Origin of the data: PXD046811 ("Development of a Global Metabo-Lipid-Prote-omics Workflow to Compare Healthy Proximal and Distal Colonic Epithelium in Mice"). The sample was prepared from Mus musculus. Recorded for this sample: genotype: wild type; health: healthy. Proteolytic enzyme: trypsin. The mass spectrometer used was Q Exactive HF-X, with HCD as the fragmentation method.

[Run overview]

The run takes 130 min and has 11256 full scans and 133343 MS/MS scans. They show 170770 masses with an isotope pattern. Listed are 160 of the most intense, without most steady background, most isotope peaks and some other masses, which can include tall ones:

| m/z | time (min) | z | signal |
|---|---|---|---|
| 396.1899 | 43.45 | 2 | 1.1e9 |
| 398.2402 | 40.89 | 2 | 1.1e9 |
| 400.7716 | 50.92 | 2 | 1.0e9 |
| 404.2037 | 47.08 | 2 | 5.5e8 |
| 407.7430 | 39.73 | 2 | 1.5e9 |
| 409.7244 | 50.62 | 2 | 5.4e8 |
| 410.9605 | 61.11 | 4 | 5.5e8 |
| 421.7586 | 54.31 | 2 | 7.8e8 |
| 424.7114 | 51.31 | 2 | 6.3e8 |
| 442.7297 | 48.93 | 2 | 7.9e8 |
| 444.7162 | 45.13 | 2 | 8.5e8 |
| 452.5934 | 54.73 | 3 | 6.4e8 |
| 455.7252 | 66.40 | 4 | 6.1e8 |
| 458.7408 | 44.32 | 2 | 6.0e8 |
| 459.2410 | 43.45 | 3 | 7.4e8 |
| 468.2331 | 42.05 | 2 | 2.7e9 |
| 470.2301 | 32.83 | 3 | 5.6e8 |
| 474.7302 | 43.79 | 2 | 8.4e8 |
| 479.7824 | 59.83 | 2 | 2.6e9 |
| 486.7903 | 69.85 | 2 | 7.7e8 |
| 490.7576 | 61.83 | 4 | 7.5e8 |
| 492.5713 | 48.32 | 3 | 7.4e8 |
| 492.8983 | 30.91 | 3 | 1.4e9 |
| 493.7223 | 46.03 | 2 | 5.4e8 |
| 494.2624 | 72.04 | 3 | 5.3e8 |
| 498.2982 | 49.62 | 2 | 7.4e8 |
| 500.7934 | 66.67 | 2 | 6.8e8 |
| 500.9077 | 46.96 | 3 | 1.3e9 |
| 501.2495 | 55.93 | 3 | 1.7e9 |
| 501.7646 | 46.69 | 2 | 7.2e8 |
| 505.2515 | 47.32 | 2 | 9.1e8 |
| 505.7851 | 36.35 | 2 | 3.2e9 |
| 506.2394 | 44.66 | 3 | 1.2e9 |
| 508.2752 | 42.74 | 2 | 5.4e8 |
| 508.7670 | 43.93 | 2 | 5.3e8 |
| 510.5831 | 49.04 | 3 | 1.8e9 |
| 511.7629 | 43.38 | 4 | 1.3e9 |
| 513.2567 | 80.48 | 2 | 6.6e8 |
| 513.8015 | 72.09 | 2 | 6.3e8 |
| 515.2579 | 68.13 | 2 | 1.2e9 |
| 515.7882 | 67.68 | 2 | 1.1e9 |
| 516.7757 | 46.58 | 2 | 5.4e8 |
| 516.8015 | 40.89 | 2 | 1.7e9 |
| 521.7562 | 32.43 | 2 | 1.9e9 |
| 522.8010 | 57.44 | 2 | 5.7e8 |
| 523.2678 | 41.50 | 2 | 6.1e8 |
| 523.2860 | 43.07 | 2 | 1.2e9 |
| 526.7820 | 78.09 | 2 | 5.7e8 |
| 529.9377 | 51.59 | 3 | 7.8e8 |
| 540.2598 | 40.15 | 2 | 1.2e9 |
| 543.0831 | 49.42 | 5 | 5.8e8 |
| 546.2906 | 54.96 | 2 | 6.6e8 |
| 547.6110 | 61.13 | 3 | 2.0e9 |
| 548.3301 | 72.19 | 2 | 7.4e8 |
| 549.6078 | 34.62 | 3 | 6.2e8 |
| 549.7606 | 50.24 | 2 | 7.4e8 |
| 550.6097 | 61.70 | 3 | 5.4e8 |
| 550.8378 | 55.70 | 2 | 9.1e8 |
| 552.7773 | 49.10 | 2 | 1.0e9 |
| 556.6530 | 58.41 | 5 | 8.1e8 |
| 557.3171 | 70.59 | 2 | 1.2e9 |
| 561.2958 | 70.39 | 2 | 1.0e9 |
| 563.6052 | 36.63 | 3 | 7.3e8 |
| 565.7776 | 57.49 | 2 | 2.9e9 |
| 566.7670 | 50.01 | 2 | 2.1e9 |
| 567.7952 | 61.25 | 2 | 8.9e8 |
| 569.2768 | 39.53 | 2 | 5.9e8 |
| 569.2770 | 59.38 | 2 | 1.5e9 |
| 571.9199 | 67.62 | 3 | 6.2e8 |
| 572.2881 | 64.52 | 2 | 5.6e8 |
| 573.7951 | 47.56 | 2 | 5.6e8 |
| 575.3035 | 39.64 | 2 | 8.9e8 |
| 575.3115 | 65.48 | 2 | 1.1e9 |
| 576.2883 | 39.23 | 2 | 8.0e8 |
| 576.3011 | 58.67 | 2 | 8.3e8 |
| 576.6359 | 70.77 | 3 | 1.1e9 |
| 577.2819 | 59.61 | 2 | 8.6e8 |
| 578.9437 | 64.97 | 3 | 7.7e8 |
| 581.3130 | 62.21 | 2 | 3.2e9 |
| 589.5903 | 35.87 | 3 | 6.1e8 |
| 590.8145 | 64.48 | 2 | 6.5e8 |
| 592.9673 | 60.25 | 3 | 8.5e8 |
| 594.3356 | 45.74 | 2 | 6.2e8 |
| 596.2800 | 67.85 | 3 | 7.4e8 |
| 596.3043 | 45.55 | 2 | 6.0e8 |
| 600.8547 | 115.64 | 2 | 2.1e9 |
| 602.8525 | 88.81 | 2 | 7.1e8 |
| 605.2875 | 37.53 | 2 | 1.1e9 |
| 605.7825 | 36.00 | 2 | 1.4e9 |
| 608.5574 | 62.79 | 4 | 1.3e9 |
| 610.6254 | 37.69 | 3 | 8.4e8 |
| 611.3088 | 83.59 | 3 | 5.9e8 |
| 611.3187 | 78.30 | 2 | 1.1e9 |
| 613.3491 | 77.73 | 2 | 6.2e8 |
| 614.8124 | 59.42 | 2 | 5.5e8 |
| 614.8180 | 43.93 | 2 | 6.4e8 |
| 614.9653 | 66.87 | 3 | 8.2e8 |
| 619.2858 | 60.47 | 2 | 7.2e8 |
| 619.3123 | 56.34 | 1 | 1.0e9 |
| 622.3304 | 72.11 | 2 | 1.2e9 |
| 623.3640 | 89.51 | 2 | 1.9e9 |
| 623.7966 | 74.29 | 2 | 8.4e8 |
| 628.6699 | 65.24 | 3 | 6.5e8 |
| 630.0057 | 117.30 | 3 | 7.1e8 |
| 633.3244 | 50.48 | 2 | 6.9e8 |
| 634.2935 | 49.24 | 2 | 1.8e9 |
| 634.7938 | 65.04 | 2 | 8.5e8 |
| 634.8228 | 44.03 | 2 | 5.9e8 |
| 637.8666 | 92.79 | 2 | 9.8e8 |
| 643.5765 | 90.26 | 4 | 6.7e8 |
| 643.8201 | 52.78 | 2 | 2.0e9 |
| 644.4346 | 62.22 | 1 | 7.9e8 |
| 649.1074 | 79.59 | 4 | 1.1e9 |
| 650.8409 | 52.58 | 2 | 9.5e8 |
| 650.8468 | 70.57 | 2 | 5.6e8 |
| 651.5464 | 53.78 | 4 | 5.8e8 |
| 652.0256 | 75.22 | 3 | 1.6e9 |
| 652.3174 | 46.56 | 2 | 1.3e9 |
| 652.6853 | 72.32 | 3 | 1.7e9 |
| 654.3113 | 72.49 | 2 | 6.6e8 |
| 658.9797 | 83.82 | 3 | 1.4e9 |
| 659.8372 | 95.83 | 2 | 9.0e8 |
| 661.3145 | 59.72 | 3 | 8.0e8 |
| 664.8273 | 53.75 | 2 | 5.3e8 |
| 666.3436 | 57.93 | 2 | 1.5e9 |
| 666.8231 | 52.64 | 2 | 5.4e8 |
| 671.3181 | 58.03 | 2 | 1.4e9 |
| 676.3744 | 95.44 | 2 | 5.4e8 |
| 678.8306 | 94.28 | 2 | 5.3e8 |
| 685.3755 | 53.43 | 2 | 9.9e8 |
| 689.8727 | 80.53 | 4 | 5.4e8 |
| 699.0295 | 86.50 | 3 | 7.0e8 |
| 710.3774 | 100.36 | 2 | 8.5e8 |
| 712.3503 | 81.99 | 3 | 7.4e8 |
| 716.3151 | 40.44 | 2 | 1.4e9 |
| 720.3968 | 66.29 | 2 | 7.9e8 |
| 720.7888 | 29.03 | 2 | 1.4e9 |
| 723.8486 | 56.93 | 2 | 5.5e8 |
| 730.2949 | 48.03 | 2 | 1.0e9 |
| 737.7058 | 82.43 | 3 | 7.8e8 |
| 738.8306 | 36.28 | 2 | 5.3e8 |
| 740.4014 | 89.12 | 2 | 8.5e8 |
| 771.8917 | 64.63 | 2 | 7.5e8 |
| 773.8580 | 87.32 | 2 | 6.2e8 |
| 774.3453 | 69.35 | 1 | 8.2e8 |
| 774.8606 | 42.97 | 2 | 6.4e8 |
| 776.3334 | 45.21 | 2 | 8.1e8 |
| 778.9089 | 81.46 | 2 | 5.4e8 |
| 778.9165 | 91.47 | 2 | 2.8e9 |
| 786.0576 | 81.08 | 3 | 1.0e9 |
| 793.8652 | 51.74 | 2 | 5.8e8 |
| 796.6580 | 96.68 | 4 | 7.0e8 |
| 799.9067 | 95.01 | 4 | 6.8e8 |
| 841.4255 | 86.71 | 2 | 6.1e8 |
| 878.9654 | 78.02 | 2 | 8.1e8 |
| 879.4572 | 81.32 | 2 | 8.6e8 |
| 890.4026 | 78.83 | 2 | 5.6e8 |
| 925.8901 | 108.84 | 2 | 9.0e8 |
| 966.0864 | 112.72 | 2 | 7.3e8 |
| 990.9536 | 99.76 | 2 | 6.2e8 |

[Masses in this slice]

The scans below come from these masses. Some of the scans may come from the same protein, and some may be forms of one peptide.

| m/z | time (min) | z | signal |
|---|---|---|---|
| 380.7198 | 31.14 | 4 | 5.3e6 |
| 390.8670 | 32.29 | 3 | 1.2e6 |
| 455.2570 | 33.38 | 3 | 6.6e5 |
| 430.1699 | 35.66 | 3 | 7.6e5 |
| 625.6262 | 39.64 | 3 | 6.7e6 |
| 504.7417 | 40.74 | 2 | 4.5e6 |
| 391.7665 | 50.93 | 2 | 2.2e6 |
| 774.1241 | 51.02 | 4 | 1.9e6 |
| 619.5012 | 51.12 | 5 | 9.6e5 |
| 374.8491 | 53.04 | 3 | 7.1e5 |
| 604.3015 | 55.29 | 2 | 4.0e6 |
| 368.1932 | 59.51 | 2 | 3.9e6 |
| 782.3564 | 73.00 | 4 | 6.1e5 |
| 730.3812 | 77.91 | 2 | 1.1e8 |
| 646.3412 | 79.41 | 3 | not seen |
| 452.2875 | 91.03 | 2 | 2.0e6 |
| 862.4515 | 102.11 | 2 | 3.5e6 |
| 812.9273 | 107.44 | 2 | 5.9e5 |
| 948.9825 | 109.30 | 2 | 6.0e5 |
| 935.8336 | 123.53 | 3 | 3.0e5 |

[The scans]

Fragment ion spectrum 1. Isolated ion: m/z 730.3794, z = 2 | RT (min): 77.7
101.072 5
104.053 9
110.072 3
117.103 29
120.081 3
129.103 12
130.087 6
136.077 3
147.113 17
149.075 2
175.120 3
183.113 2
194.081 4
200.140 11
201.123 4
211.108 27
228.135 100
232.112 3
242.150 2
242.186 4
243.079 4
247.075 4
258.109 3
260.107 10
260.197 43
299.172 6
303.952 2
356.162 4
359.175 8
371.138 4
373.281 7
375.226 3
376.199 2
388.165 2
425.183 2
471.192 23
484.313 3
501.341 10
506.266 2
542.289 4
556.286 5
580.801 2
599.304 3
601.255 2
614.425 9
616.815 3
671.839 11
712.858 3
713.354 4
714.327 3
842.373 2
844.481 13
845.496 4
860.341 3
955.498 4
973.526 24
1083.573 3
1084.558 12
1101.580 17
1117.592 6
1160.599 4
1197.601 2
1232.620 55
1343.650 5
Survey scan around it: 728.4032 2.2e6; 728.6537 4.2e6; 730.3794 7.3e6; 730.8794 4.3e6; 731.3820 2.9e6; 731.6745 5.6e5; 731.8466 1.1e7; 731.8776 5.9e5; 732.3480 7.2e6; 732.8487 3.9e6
Peptide call: VQMQEDDIQLLK
Match confidence: almost certain
Protein: Echinoderm microtubule-associated protein-like 1 (Eml1, Q05BC3)
Fragment annotation:
Q immonium	101.072
M immonium	104.053
y1-H2O	129.103
y1-NH3	130.087
y1	147.113
a2	200.140
b2-NH3	211.108
b2	228.135
internal-QM-CO	232.112
internal-IQ	242.150
y2-H2O	242.186
internal-QE	258.109
internal-QM	260.107
y2	260.197
b3	359.175
y3	373.281
internal-QMQ	388.165
y4-NH3	484.313
y4	501.341
y9-H2O 2+	542.289
y5	614.425
y10 2+	616.815
y11-H2O 2+	671.839
y7	844.481
y8	973.526
y9-H2O	1083.573
y9-NH3	1084.558
y9	1101.580
y10	1232.620
y11-NH3	1343.650

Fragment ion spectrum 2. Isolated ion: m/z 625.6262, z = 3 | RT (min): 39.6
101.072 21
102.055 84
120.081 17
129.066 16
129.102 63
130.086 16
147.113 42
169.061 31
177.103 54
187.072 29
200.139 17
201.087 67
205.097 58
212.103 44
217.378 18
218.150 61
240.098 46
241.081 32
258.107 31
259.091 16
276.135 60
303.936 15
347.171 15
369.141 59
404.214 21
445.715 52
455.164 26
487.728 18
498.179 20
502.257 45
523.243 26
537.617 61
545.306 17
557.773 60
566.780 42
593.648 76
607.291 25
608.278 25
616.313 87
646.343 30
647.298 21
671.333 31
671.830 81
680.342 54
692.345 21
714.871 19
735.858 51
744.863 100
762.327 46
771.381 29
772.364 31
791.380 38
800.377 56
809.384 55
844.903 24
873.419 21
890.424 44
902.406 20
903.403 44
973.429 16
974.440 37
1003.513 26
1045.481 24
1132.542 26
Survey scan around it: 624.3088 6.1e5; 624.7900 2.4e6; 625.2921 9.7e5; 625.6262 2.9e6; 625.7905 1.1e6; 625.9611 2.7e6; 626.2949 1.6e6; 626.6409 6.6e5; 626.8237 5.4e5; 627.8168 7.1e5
Peptide call: EGAEEQVEIKDNEGEAK
Match confidence: almost certain
Protein: Cell growth regulator with EF hand domain protein 1 (Cgref1, Q8R1U2)
Fragment annotation:
Q immonium	101.072
a1	102.055
internal-GA	129.066
y1-H2O	129.102
y1-NH3	130.086
y1	147.113
b2-H2O	169.061
b2	187.072
y2-H2O	200.139
internal-AE	201.087
y2	218.150
b3-H2O	240.098
internal-EE-H2O	241.081
b3	258.107
internal-EE	259.091
b4-H2O	369.141
y4	404.214
y8 2+	445.715
b5-H2O	498.179
y9 2+	502.257
y10-H2O 2+	557.773
y10 2+	566.780
y11 2+	616.313
y6	647.298
y12-H2O 2+	671.333
y12-NH3 2+	671.830
y12 2+	680.342
y13-H2O 2+	735.858
y13 2+	744.863
y7	762.327
y14-H2O 2+	800.377
y14 2+	809.384
y15 2+	844.903
y16 2+	873.419
y8	890.424
y9	1003.513
y10	1132.542

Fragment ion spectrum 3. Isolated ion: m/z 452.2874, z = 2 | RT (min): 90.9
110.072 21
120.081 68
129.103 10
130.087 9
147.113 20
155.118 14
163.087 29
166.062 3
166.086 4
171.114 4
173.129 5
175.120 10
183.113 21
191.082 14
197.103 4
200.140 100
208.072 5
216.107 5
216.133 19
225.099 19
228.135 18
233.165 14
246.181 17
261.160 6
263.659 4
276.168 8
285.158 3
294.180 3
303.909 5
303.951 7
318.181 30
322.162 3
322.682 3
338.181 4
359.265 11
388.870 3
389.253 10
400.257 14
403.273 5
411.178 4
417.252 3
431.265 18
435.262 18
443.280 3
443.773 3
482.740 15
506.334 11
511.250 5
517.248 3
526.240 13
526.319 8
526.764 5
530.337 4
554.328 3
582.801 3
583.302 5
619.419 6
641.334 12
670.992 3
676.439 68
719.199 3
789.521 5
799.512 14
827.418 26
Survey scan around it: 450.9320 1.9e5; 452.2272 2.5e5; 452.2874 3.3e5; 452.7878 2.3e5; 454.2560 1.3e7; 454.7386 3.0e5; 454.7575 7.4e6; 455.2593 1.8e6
Peptide call: NLGLFIVK
Match confidence: almost certain
Protein: CCA tRNA nucleotidyltransferase 1, mitochondrial (Trnt1, Q8K1J6)
Fragment annotation:
F immonium	120.081
y1-H2O	129.103
y1-NH3	130.087
y1	147.113
internal-LG	171.114
a2	200.140
b2	228.135
internal-LF-CO	233.165
y2	246.181
internal-LF	261.160
b3	285.158
internal-GLF	318.181
y3	359.265
internal-LGLF	431.265
precursor-H2O 2+	443.280
precursor-NH3 2+	443.773
y4	506.334
y5	619.419
y6	676.439
y7	789.521

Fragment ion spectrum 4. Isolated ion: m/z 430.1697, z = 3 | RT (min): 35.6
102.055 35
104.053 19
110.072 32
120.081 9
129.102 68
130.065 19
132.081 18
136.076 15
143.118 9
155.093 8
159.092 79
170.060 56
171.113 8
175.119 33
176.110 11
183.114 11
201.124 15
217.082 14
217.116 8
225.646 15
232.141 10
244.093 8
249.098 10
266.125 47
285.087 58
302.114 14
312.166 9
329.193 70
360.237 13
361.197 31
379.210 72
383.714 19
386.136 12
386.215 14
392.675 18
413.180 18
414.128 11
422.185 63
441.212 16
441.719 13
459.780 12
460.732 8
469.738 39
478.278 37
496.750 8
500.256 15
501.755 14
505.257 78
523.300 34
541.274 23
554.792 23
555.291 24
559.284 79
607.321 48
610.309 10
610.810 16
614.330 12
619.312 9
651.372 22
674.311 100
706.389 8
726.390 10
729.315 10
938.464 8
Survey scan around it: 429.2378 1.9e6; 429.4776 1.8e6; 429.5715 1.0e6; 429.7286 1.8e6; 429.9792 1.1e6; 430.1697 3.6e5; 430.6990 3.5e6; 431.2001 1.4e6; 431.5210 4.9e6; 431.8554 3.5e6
Peptide call: MEEDPEHMDR
Match confidence: about even
Protein: Cell growth regulator with EF hand domain protein 1 (Cgref1, Q8R1U2), if the peptide is right
Fragment annotation:
E immonium	102.055
M immonium	104.053
H immonium	110.072
y1	175.119
y6 2+	392.675

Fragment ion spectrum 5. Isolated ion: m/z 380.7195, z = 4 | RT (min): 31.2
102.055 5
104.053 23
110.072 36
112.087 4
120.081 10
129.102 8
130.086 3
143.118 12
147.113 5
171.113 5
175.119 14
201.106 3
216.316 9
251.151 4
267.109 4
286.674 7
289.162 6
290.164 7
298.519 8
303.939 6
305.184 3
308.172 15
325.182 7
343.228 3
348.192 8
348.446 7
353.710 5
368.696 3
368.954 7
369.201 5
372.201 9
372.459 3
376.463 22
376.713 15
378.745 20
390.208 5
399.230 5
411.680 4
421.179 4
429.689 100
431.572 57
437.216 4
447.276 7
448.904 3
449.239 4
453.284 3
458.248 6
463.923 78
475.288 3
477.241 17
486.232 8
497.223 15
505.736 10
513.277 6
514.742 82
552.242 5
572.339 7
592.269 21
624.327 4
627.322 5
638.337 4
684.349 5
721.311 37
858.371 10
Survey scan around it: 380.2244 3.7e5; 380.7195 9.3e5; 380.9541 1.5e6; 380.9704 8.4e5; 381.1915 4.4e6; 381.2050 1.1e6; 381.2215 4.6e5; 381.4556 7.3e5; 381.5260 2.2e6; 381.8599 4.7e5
Peptide call: RLENNHAQLLRR
Match confidence: almost certain
Protein: Caveolae-associated protein 2 (Cavin2, Q63918)
Fragment annotation:
E immonium	102.055
H immonium	110.072
R-NH3 immonium	112.087
y1	175.119
y7 3+	298.519
y5 2+	343.228
precursor-NH3 4+	376.463
precursor-NH3 4+ isotope	376.713
y6 2+	378.745
y7 2+	447.276
b4	513.277
b5	627.322
Further peaks fit a co-eluting peptide: LGIHEDSTNR/3 at m/z 381.19, with b2 171.113, y2 289.162, y3 390.208, y4 477.241, y5 592.269, y6 721.311, y7 858.371

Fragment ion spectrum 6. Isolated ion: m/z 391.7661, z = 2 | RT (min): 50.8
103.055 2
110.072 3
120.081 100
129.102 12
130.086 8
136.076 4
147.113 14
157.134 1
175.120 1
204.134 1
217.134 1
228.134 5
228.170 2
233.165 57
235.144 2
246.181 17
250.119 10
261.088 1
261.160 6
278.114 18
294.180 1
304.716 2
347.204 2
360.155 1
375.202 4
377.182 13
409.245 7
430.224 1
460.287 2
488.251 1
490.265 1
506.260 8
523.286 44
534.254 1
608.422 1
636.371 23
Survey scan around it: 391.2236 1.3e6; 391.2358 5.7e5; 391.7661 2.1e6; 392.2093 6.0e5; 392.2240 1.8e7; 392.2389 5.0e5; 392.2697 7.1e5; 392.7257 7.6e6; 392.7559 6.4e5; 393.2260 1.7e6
Peptide call: unknown

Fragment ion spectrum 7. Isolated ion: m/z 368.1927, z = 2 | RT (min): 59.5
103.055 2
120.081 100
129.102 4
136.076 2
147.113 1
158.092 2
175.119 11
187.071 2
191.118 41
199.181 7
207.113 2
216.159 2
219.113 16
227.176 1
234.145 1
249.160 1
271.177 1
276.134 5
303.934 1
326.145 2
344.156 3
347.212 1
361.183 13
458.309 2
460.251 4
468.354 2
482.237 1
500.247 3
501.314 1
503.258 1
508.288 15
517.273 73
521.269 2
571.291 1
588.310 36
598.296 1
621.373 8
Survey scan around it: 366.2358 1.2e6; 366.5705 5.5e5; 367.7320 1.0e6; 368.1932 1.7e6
Peptide call: AFGVGER
Match confidence: highly likely
Protein: Transcription factor Gibbin (Ahdc1, Q6PAL7)
Fragment annotation:
F immonium	120.081
y1-NH3	158.092
y1	175.119
internal-GE	187.071
a2	191.118
b2	219.113
b3	276.134
y3-NH3	344.156
y3	361.183
y4	460.251
y5-NH3	500.247
y5	517.273

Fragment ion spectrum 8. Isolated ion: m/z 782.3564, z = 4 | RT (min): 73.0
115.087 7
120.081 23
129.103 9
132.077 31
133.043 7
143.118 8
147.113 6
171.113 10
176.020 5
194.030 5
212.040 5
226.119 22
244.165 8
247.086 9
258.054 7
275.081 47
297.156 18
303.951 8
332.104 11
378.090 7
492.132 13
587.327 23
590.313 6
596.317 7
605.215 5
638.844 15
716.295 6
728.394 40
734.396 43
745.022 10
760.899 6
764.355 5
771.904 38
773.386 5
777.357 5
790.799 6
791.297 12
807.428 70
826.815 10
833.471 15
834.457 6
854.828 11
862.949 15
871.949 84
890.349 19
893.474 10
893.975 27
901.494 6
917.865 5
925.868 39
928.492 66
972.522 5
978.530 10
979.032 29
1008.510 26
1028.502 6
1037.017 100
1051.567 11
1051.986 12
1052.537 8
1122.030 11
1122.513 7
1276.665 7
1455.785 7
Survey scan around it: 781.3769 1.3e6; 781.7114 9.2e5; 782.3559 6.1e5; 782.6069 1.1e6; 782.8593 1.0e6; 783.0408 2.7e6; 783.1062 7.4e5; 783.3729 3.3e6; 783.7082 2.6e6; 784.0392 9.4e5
Peptide call: TPHGTSEEGHC[Carbamidomethyl]EEEQAAPQAFVFGQNLR
Match confidence: highly likely
Protein: Ran-binding protein 3 (Ranbp3, Q9CT10)
Fragment annotation:
F immonium	120.081
C(cam) immonium	133.043
a2	171.113
internal-APQ	297.156
y5	587.327
y10 2+	590.313
y11 2+	638.844
b20 3+	716.295
y6	734.396
b14 2+	790.799
y7	833.471
b15 2+	854.828
b16 2+	890.349
b17 2+	925.868
y9	1051.567
Further peaks fit a co-eluting peptide: NC[Carbamidomethyl]GC[Carbamidomethyl]LEASPSLEQLREENLK/3 at m/z 783.04, with y1 147.113, b2 275.081, b3 332.104, b4 492.132, b5 605.215, y12 1455.785

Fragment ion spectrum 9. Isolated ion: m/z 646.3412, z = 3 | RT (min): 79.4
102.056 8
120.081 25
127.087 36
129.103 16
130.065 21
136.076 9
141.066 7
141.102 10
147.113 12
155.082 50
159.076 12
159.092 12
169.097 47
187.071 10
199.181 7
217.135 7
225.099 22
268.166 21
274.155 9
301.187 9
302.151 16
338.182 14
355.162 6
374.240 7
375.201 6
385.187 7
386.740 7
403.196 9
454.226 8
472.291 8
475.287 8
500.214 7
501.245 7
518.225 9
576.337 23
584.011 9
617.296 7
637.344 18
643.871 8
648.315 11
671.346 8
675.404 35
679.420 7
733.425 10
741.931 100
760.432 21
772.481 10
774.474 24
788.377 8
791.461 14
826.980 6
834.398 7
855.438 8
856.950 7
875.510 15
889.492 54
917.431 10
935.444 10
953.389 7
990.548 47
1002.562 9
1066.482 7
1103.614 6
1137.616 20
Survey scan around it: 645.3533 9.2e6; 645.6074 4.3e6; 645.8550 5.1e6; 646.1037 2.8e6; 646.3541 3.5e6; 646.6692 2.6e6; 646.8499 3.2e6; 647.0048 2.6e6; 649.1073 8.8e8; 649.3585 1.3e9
Peptide call: SHLYFWTLEGNSLNKK
Match confidence: highly likely
Protein: Echinoderm microtubule-associated protein-like 1 (Eml1, Q05BC3)
Fragment annotation:
E immonium	102.056
F immonium	120.081
y1-H2O	129.103
Y immonium	136.076
y1	147.113
W immonium	159.092
b2	225.099
b3	338.182
b4	501.245
b5	648.315
y7	760.432
b6	834.398
y14 2+	856.950
b7-H2O	917.431
b7	935.444
y9	1002.562
y10	1103.614

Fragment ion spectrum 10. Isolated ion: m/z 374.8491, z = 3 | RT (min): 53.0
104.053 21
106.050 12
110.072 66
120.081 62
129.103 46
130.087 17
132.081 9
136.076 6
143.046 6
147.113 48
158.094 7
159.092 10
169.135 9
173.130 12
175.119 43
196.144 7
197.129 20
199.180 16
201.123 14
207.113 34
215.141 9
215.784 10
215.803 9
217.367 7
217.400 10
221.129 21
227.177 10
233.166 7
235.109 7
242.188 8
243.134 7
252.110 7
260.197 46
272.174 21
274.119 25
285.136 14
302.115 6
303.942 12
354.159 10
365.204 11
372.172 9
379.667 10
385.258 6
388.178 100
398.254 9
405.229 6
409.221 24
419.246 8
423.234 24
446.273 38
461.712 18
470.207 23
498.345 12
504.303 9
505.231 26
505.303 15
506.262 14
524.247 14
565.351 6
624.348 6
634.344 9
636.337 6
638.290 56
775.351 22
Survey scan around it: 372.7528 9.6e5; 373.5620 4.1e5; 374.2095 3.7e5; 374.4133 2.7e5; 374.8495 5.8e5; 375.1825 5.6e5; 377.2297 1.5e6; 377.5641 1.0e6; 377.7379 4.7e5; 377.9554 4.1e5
Peptide call: LSFHNDSFR
Match confidence: almost certain
Protein: Intermembrane lipid transfer protein VPS13C (Vps13c, Q8BX70)
Fragment annotation:
H immonium	110.072
F immonium	120.081
y1-NH3	158.094
a2	173.130
y1	175.119
b2	201.123
internal-SF-CO	207.113
internal-SF	235.109
internal-HN	252.110
internal-FH	285.136
y6-NH3 2+	379.667
y6 2+	388.178
y3	409.221
y7 2+	461.712
y8 2+	505.231
y4	524.247
y5	638.290
y6	775.351

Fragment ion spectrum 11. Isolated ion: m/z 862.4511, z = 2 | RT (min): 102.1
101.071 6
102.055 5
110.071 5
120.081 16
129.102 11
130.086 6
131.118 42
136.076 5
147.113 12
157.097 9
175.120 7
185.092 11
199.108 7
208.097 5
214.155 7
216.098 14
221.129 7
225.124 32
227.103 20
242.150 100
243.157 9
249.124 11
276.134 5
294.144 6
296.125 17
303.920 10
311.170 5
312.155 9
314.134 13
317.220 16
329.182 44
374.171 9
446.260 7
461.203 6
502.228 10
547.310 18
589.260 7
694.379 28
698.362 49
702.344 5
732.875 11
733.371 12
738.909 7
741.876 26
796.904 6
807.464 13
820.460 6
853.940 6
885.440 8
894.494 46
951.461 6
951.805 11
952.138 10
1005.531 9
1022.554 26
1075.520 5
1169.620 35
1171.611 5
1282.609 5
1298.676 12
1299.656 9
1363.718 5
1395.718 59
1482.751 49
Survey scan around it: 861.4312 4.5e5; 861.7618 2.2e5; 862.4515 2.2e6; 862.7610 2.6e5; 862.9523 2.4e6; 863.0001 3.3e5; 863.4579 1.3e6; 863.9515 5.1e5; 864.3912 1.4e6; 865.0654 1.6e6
Peptide call: LQSPEFQSLFTEGLK
Match confidence: almost certain
Protein: CCA tRNA nucleotidyltransferase 1, mitochondrial (Trnt1, Q8K1J6)
Fragment annotation:
Q immonium	101.071
E immonium	102.055
F immonium	120.081
y1-H2O	129.102
y1-NH3	130.086
y1	147.113
internal-SP-CO	157.097
internal-SP	185.092
internal-PE-CO	199.108
a2	214.155
internal-QS	216.098
internal-FT-CO	221.129
b2-NH3	225.124
internal-PE	227.103
b2	242.150
internal-FT	249.124
internal-FQ	276.134
internal-SPE-H2O	296.125
b3-H2O	311.170
b3-NH3	312.155
internal-SPE	314.134
y3	317.220
b3	329.182
internal-PEF	374.171
y4	446.260
internal-SPEF	461.203
internal-PEFQ	502.228
y5	547.310
internal-PEFQS	589.260
y6	694.379
y12 2+	698.362
b6	702.344
y13-H2O 2+	732.875
y13-NH3 2+	733.371
y13 2+	741.876
y14-H2O 2+	796.904
y7	807.464
precursor-NH3 2+	853.940
y8	894.494
y9-NH3	1005.531
y9	1022.554
y10	1169.620
y11	1298.676
y12	1395.718
y13	1482.751

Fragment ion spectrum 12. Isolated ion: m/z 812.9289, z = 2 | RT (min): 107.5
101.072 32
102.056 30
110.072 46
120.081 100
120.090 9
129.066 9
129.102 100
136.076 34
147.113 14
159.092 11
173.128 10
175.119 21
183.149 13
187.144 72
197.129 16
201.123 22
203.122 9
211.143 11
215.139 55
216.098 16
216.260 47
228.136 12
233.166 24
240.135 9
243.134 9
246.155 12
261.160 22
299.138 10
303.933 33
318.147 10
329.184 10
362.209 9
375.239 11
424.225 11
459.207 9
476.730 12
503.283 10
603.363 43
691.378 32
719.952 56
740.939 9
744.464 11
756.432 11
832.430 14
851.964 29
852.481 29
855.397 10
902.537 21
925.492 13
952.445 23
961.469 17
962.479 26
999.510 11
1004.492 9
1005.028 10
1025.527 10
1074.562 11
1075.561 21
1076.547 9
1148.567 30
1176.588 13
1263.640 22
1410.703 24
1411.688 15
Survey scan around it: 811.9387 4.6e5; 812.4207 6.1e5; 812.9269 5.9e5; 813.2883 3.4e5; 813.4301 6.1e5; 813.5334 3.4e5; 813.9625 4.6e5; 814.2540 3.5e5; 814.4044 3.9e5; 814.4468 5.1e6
Peptide call: TIFSTLENDPLFAR as its M+1 isotope
Match confidence: highly likely
Fragment annotation:
E immonium	102.056
F immonium	120.081
y1	175.119
a2	187.144
b2-H2O	197.129
b2	215.139
y2	246.155
b3	362.209
y5	603.363
y7	832.430
y8	961.469
y8 isotope	962.479
y9	1074.562
y9 isotope	1075.561

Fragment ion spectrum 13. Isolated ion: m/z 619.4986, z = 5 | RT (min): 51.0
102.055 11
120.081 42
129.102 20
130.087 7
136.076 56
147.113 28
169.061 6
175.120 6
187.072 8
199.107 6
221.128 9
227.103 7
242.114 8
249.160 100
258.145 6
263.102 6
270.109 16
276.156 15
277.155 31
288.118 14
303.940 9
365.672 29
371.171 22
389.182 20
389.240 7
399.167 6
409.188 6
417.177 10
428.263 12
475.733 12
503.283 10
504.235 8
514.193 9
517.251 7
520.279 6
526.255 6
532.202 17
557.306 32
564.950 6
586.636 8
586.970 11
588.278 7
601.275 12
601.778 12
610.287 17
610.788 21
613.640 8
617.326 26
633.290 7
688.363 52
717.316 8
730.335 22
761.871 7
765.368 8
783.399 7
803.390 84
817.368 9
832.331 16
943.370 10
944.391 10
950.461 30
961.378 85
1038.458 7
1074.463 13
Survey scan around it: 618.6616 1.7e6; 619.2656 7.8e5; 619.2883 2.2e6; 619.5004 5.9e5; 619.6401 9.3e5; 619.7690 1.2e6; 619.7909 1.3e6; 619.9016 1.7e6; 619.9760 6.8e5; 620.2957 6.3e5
Peptide call: RASLEPEQEAGHQTEGKVDTLSPEEEAR
Match confidence: highly likely
Protein: Cell growth regulator with EF hand domain protein 1 (Cgref1, Q8R1U2)
Fragment annotation:
E immonium	102.055
y1	175.120
y6 2+	365.672
y7 2+	409.188
b4	428.263
y4	504.235
b5	557.306
y27 5+	588.278
y5	633.290
y6	730.335
b7	783.399
y7	817.368
Further peaks fit a co-eluting peptide: EGTFDANNLEK/2 at m/z 619.29, with y1 147.113, b2 187.072, y2 276.156, b3 288.118, y3 389.240, y4 503.283, y5 617.326, y6 688.363, y7 803.390, y8 950.461

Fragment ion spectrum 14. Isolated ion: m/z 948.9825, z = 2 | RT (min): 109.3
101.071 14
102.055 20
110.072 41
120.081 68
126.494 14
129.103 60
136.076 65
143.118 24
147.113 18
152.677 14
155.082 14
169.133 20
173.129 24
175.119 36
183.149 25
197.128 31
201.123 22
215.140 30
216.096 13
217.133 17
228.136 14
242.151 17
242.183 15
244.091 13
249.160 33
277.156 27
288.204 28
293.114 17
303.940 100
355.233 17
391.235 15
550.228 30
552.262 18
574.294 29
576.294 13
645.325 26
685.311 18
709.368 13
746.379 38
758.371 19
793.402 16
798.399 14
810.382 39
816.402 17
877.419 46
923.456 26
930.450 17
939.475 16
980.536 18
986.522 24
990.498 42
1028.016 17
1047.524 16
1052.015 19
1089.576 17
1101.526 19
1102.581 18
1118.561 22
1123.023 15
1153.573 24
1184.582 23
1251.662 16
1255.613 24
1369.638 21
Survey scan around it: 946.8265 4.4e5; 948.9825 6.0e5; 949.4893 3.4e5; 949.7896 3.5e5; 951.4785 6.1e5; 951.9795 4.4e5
Peptide call: ITAELNAFNIFIC[Carbamidomethyl]DQK
Match confidence: almost certain
Protein: Intermembrane lipid transfer protein VPS13C (Vps13c, Q8BX70)
Fragment annotation:
Q immonium	101.071
E immonium	102.055
F immonium	120.081
y1-H2O	129.103
y1	147.113
b2-H2O	197.128
b2	215.140
y4	550.228
y6	810.382
y7	923.456
y9	1184.582
y10	1255.613
y11	1369.638

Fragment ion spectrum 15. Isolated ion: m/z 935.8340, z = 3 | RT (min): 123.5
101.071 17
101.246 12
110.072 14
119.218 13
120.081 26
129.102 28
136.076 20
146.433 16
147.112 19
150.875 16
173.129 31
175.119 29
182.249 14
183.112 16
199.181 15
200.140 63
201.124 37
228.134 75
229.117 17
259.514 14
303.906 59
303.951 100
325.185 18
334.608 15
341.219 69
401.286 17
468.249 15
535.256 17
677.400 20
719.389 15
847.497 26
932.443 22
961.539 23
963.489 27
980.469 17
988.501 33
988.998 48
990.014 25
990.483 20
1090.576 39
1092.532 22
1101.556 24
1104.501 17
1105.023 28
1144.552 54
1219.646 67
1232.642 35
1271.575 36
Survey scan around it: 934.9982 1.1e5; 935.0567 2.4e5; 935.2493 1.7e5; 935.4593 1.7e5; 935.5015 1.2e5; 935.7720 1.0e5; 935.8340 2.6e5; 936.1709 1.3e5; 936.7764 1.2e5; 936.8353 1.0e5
Peptide call: NLIYDNVDNKLALVEENGIFELLR as its M+1 isotope
Match confidence: highly likely
Protein: Plakophilin-3 (Pkp3, Q9QY23)
Fragment annotation:
F immonium	120.081
Y immonium	136.076
y1	175.119
a2	200.140
b2	228.134
b3	341.219
y3	401.286
y5	677.400
y7	847.497
y8	961.539
y9	1090.576
y10	1219.646
y21 2+	1232.642

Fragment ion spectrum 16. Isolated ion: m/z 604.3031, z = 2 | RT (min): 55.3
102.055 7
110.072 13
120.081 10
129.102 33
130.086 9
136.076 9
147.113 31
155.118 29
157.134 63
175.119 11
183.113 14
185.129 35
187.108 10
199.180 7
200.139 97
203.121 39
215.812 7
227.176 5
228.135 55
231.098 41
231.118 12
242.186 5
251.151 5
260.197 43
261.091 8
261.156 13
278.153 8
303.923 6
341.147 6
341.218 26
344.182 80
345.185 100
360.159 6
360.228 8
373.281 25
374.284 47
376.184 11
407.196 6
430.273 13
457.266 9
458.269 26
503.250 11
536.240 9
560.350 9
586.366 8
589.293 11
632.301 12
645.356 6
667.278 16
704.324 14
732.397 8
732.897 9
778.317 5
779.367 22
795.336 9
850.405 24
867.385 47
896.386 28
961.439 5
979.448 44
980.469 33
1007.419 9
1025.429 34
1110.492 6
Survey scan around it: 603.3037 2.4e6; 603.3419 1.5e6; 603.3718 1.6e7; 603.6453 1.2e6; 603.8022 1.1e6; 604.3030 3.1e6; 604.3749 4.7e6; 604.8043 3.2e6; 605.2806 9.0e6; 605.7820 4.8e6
Peptide call: NLIYDNVDNK
Match confidence: almost certain
Protein: Plakophilin-3 (Pkp3, Q9QY23)
Fragment annotation:
y1-H2O	129.102
y1-NH3	130.086
Y immonium	136.076
y1	147.113
a2	200.139
b2	228.135
y2	261.156
b3	341.218
y3	376.184
y5	589.293
y6	704.324
y7	867.385
y8	980.469
Further peaks fit a co-eluting peptide: ALETQMEEMK/2 at m/z 605.28, with b2 185.129, y2 278.153, y3 407.196, y4 536.240, y5 667.278, y6 795.336, y7 896.386, y8 1025.429

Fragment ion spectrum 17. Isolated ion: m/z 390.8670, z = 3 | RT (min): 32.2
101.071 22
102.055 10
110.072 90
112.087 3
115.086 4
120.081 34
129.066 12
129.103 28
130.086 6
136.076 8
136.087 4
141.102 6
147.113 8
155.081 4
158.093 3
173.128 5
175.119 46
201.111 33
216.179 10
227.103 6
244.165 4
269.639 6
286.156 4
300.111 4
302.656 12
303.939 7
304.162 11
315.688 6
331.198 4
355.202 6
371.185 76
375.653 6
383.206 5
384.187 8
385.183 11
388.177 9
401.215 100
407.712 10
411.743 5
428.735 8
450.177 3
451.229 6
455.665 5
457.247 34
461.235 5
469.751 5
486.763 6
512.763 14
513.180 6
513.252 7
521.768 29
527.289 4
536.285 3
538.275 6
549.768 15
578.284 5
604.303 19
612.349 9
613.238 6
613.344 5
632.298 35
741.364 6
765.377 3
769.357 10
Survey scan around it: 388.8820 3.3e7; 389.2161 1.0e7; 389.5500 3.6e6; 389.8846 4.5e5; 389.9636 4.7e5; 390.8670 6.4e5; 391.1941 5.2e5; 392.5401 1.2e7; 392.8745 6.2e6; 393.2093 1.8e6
Peptide call: GAEGPEADRLR
Match confidence: almost certain
Protein: Plakophilin-3 (Pkp3, Q9QY23)
Fragment annotation:
a2	101.071
E immonium	102.055
R-NH3 immonium	112.087
b2	129.066
y1-NH3	158.093
y1	175.119
y5 2+	315.688
y7 2+	428.735
y8 2+	457.247
y9-H2O 2+	512.763
y9-NH3 2+	513.252
y9 2+	521.768
y5-NH3	613.344

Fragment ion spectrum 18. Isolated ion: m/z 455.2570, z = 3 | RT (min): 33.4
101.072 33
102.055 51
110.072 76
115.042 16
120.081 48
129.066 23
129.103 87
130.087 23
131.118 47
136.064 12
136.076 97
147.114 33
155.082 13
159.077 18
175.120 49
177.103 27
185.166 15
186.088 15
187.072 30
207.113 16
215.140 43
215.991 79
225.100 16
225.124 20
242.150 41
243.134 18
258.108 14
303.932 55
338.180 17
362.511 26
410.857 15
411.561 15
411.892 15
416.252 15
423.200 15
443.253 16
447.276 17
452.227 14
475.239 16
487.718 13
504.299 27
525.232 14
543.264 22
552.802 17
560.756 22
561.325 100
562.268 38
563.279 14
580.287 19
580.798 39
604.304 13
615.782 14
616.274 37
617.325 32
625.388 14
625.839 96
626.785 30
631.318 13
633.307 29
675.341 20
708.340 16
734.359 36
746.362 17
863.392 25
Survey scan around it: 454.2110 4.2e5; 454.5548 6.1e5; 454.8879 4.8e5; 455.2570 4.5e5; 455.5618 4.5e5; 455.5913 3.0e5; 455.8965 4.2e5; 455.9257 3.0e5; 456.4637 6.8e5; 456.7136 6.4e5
Peptide call: LENNHAQLLRR
Match confidence: highly likely
Protein: Caveolae-associated protein 2 (Cavin2, Q63918)
Fragment annotation:
Q immonium	101.072
E immonium	102.055
H immonium	110.072
y1	175.120
a2	215.140
b2-H2O	225.124
b2	243.134
y7 2+	447.276
b8-NH3 2+	452.227
y8 2+	504.299
y9-NH3 2+	552.802
y9 2+	561.325
y10-NH3 2+	617.325
y10 2+	625.839

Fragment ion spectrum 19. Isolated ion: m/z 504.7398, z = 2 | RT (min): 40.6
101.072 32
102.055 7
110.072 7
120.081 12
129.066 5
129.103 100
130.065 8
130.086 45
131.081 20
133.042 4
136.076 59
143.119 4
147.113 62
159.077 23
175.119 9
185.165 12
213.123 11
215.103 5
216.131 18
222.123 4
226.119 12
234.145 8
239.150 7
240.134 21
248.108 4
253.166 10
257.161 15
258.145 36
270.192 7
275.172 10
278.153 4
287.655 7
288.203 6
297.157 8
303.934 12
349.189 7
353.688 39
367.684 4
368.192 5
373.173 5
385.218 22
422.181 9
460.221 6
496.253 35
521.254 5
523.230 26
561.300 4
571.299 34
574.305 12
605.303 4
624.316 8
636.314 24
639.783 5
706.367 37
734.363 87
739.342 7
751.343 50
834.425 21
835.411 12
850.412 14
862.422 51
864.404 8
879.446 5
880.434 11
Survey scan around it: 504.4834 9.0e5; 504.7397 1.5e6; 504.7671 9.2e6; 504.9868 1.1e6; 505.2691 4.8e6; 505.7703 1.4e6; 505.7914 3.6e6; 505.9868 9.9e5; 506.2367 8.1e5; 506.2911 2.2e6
Peptide call: SAVDLTC[Carbamidomethyl]SR
Match confidence: highly likely
Protein: Plakophilin-3 (Pkp3, Q9QY23)
Fragment annotation:
a2	131.081
C(cam) immonium	133.042
b2	159.077
y1	175.119
b3-H2O	240.134
b3	258.145
b4	373.173
y3	422.181
y4	523.230
y5	636.314
y6	751.343
y7	850.412
Further peaks fit a co-eluting peptide: IRDWYQK/2 at m/z 504.77, with y1 147.113, b2 270.192, y2 275.172, b3 385.218, b4 571.299, y4 624.316, b5 734.363, y5 739.342, b6 862.422

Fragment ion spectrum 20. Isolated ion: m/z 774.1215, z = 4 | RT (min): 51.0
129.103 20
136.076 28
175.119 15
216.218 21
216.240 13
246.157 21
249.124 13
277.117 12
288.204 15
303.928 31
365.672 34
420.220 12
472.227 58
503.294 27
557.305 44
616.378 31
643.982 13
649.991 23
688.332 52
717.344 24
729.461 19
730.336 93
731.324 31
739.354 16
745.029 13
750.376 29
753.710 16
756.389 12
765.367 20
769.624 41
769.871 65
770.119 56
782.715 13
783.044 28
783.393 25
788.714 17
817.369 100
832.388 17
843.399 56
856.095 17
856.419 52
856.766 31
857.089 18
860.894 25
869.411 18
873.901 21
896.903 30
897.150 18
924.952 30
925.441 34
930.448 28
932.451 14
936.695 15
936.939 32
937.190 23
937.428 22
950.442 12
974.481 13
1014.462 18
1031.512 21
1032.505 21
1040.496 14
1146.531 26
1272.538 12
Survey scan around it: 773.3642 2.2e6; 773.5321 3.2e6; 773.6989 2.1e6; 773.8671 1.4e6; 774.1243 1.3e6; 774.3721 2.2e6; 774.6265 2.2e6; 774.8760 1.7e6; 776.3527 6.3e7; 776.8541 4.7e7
Same neutral mass as scan 13, in a different charge state and at about the same time. Shared peaks include that scan's b5, b7, y1, y6, y6 2+ and y7.
Peptide call: RASLEPEQEAGHQTEGKVDTLSPEEEAR
Match confidence: almost certain
Protein: Cell growth regulator with EF hand domain protein 1 (Cgref1, Q8R1U2)
Fragment annotation:
y1	175.119
y2	246.157
y6 2+	365.672
b5	557.305
b18 3+	649.991
b19 3+	688.332
b13 2+	717.344
y6	730.336
precursor-H2O 4+	769.624
precursor-NH3 4+	769.871
precursor-NH3 4+ isotope	770.119
b7	783.393
b22 3+	788.714
y7	817.369
b15 2+	832.388
b16 2+	860.894
b17 2+	924.952
y8	930.448
b18 2+	974.481
y9-NH3	1014.462
y9	1031.512
b9	1040.496
y10	1146.531

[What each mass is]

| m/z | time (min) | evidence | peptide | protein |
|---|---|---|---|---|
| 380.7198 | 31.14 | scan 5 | RLENNHAQLLRR | Cavin2 |
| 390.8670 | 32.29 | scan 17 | GAEGPEADRLR | Pkp3 |
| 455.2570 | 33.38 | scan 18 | LENNHAQLLRR | Cavin2 |
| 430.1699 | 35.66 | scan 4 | MEEDPEHMDR (uncertain) | Cgref1, if the peptide is right |
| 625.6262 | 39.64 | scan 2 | EGAEEQVEIKDNEGEAK | Cgref1 |
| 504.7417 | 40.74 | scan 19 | SAVDLTC[Carbamidomethyl]SR | Pkp3 |
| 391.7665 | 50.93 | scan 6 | unlabelled | - |
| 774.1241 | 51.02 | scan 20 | RASLEPEQEAGHQTEGKVDTLSPEEEAR | Cgref1 |
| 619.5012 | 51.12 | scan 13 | RASLEPEQEAGHQTEGKVDTLSPEEEAR | Cgref1 |
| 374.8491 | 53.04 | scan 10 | LSFHNDSFR | Vps13c |
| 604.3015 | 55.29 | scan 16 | NLIYDNVDNK | Pkp3 |
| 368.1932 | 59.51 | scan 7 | AFGVGER | Ahdc1 |
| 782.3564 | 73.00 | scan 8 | TPHGTSEEGHC[Carbamidomethyl]EEEQAAPQAFVFGQNLR | Ranbp3 |
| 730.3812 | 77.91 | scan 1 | VQMQEDDIQLLK | Eml1 |
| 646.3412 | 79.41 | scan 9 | SHLYFWTLEGNSLNKK | Eml1 |
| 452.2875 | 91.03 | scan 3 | NLGLFIVK | Trnt1 |
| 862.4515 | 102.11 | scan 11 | LQSPEFQSLFTEGLK | Trnt1 |
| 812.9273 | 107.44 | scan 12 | TIFSTLENDPLFAR as its M+1 isotope | - |
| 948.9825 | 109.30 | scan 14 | ITAELNAFNIFIC[Carbamidomethyl]DQK | Vps13c |
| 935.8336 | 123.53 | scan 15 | NLIYDNVDNKLALVEENGIFELLR as its M+1 isotope | Pkp3 |

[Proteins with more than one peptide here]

- Scans 1 and 9: 2 peptides of Echinoderm microtubule-associated protein-like 1 (Eml1, Q05BC3). These scans cover residues 45-56 and 392-407 of its 814 residues.
- Scans 2, 13 and 20: 2 peptides of Cell growth regulator with EF hand domain protein 1 (Cgref1, Q8R1U2). These scans cover residues 196-223 and 237-253 of its 281 residues. Scan 4 may belong here too.
- Scans 3 and 11: 2 peptides of CCA tRNA nucleotidyltransferase 1, mitochondrial (Trnt1, Q8K1J6). These scans cover residues 32-46 and 321-328 of its 434 residues.
- Scans 5 and 18: 2 peptides of Caveolae-associated protein 2 (Cavin2, Q63918). These scans cover residues 141-152 of its 418 residues.
- Scans 10 and 14: 2 peptides of Intermembrane lipid transfer protein VPS13C (Vps13c, Q8BX70). These scans cover residues 1598-1613 and 1955-1963 of its 3748 residues.
- Scans 15, 16, 17 and 19: 4 peptides of Plakophilin-3 (Pkp3, Q9QY23). These scans cover residues 32-42, 123-131 and 387-410 of its 797 residues.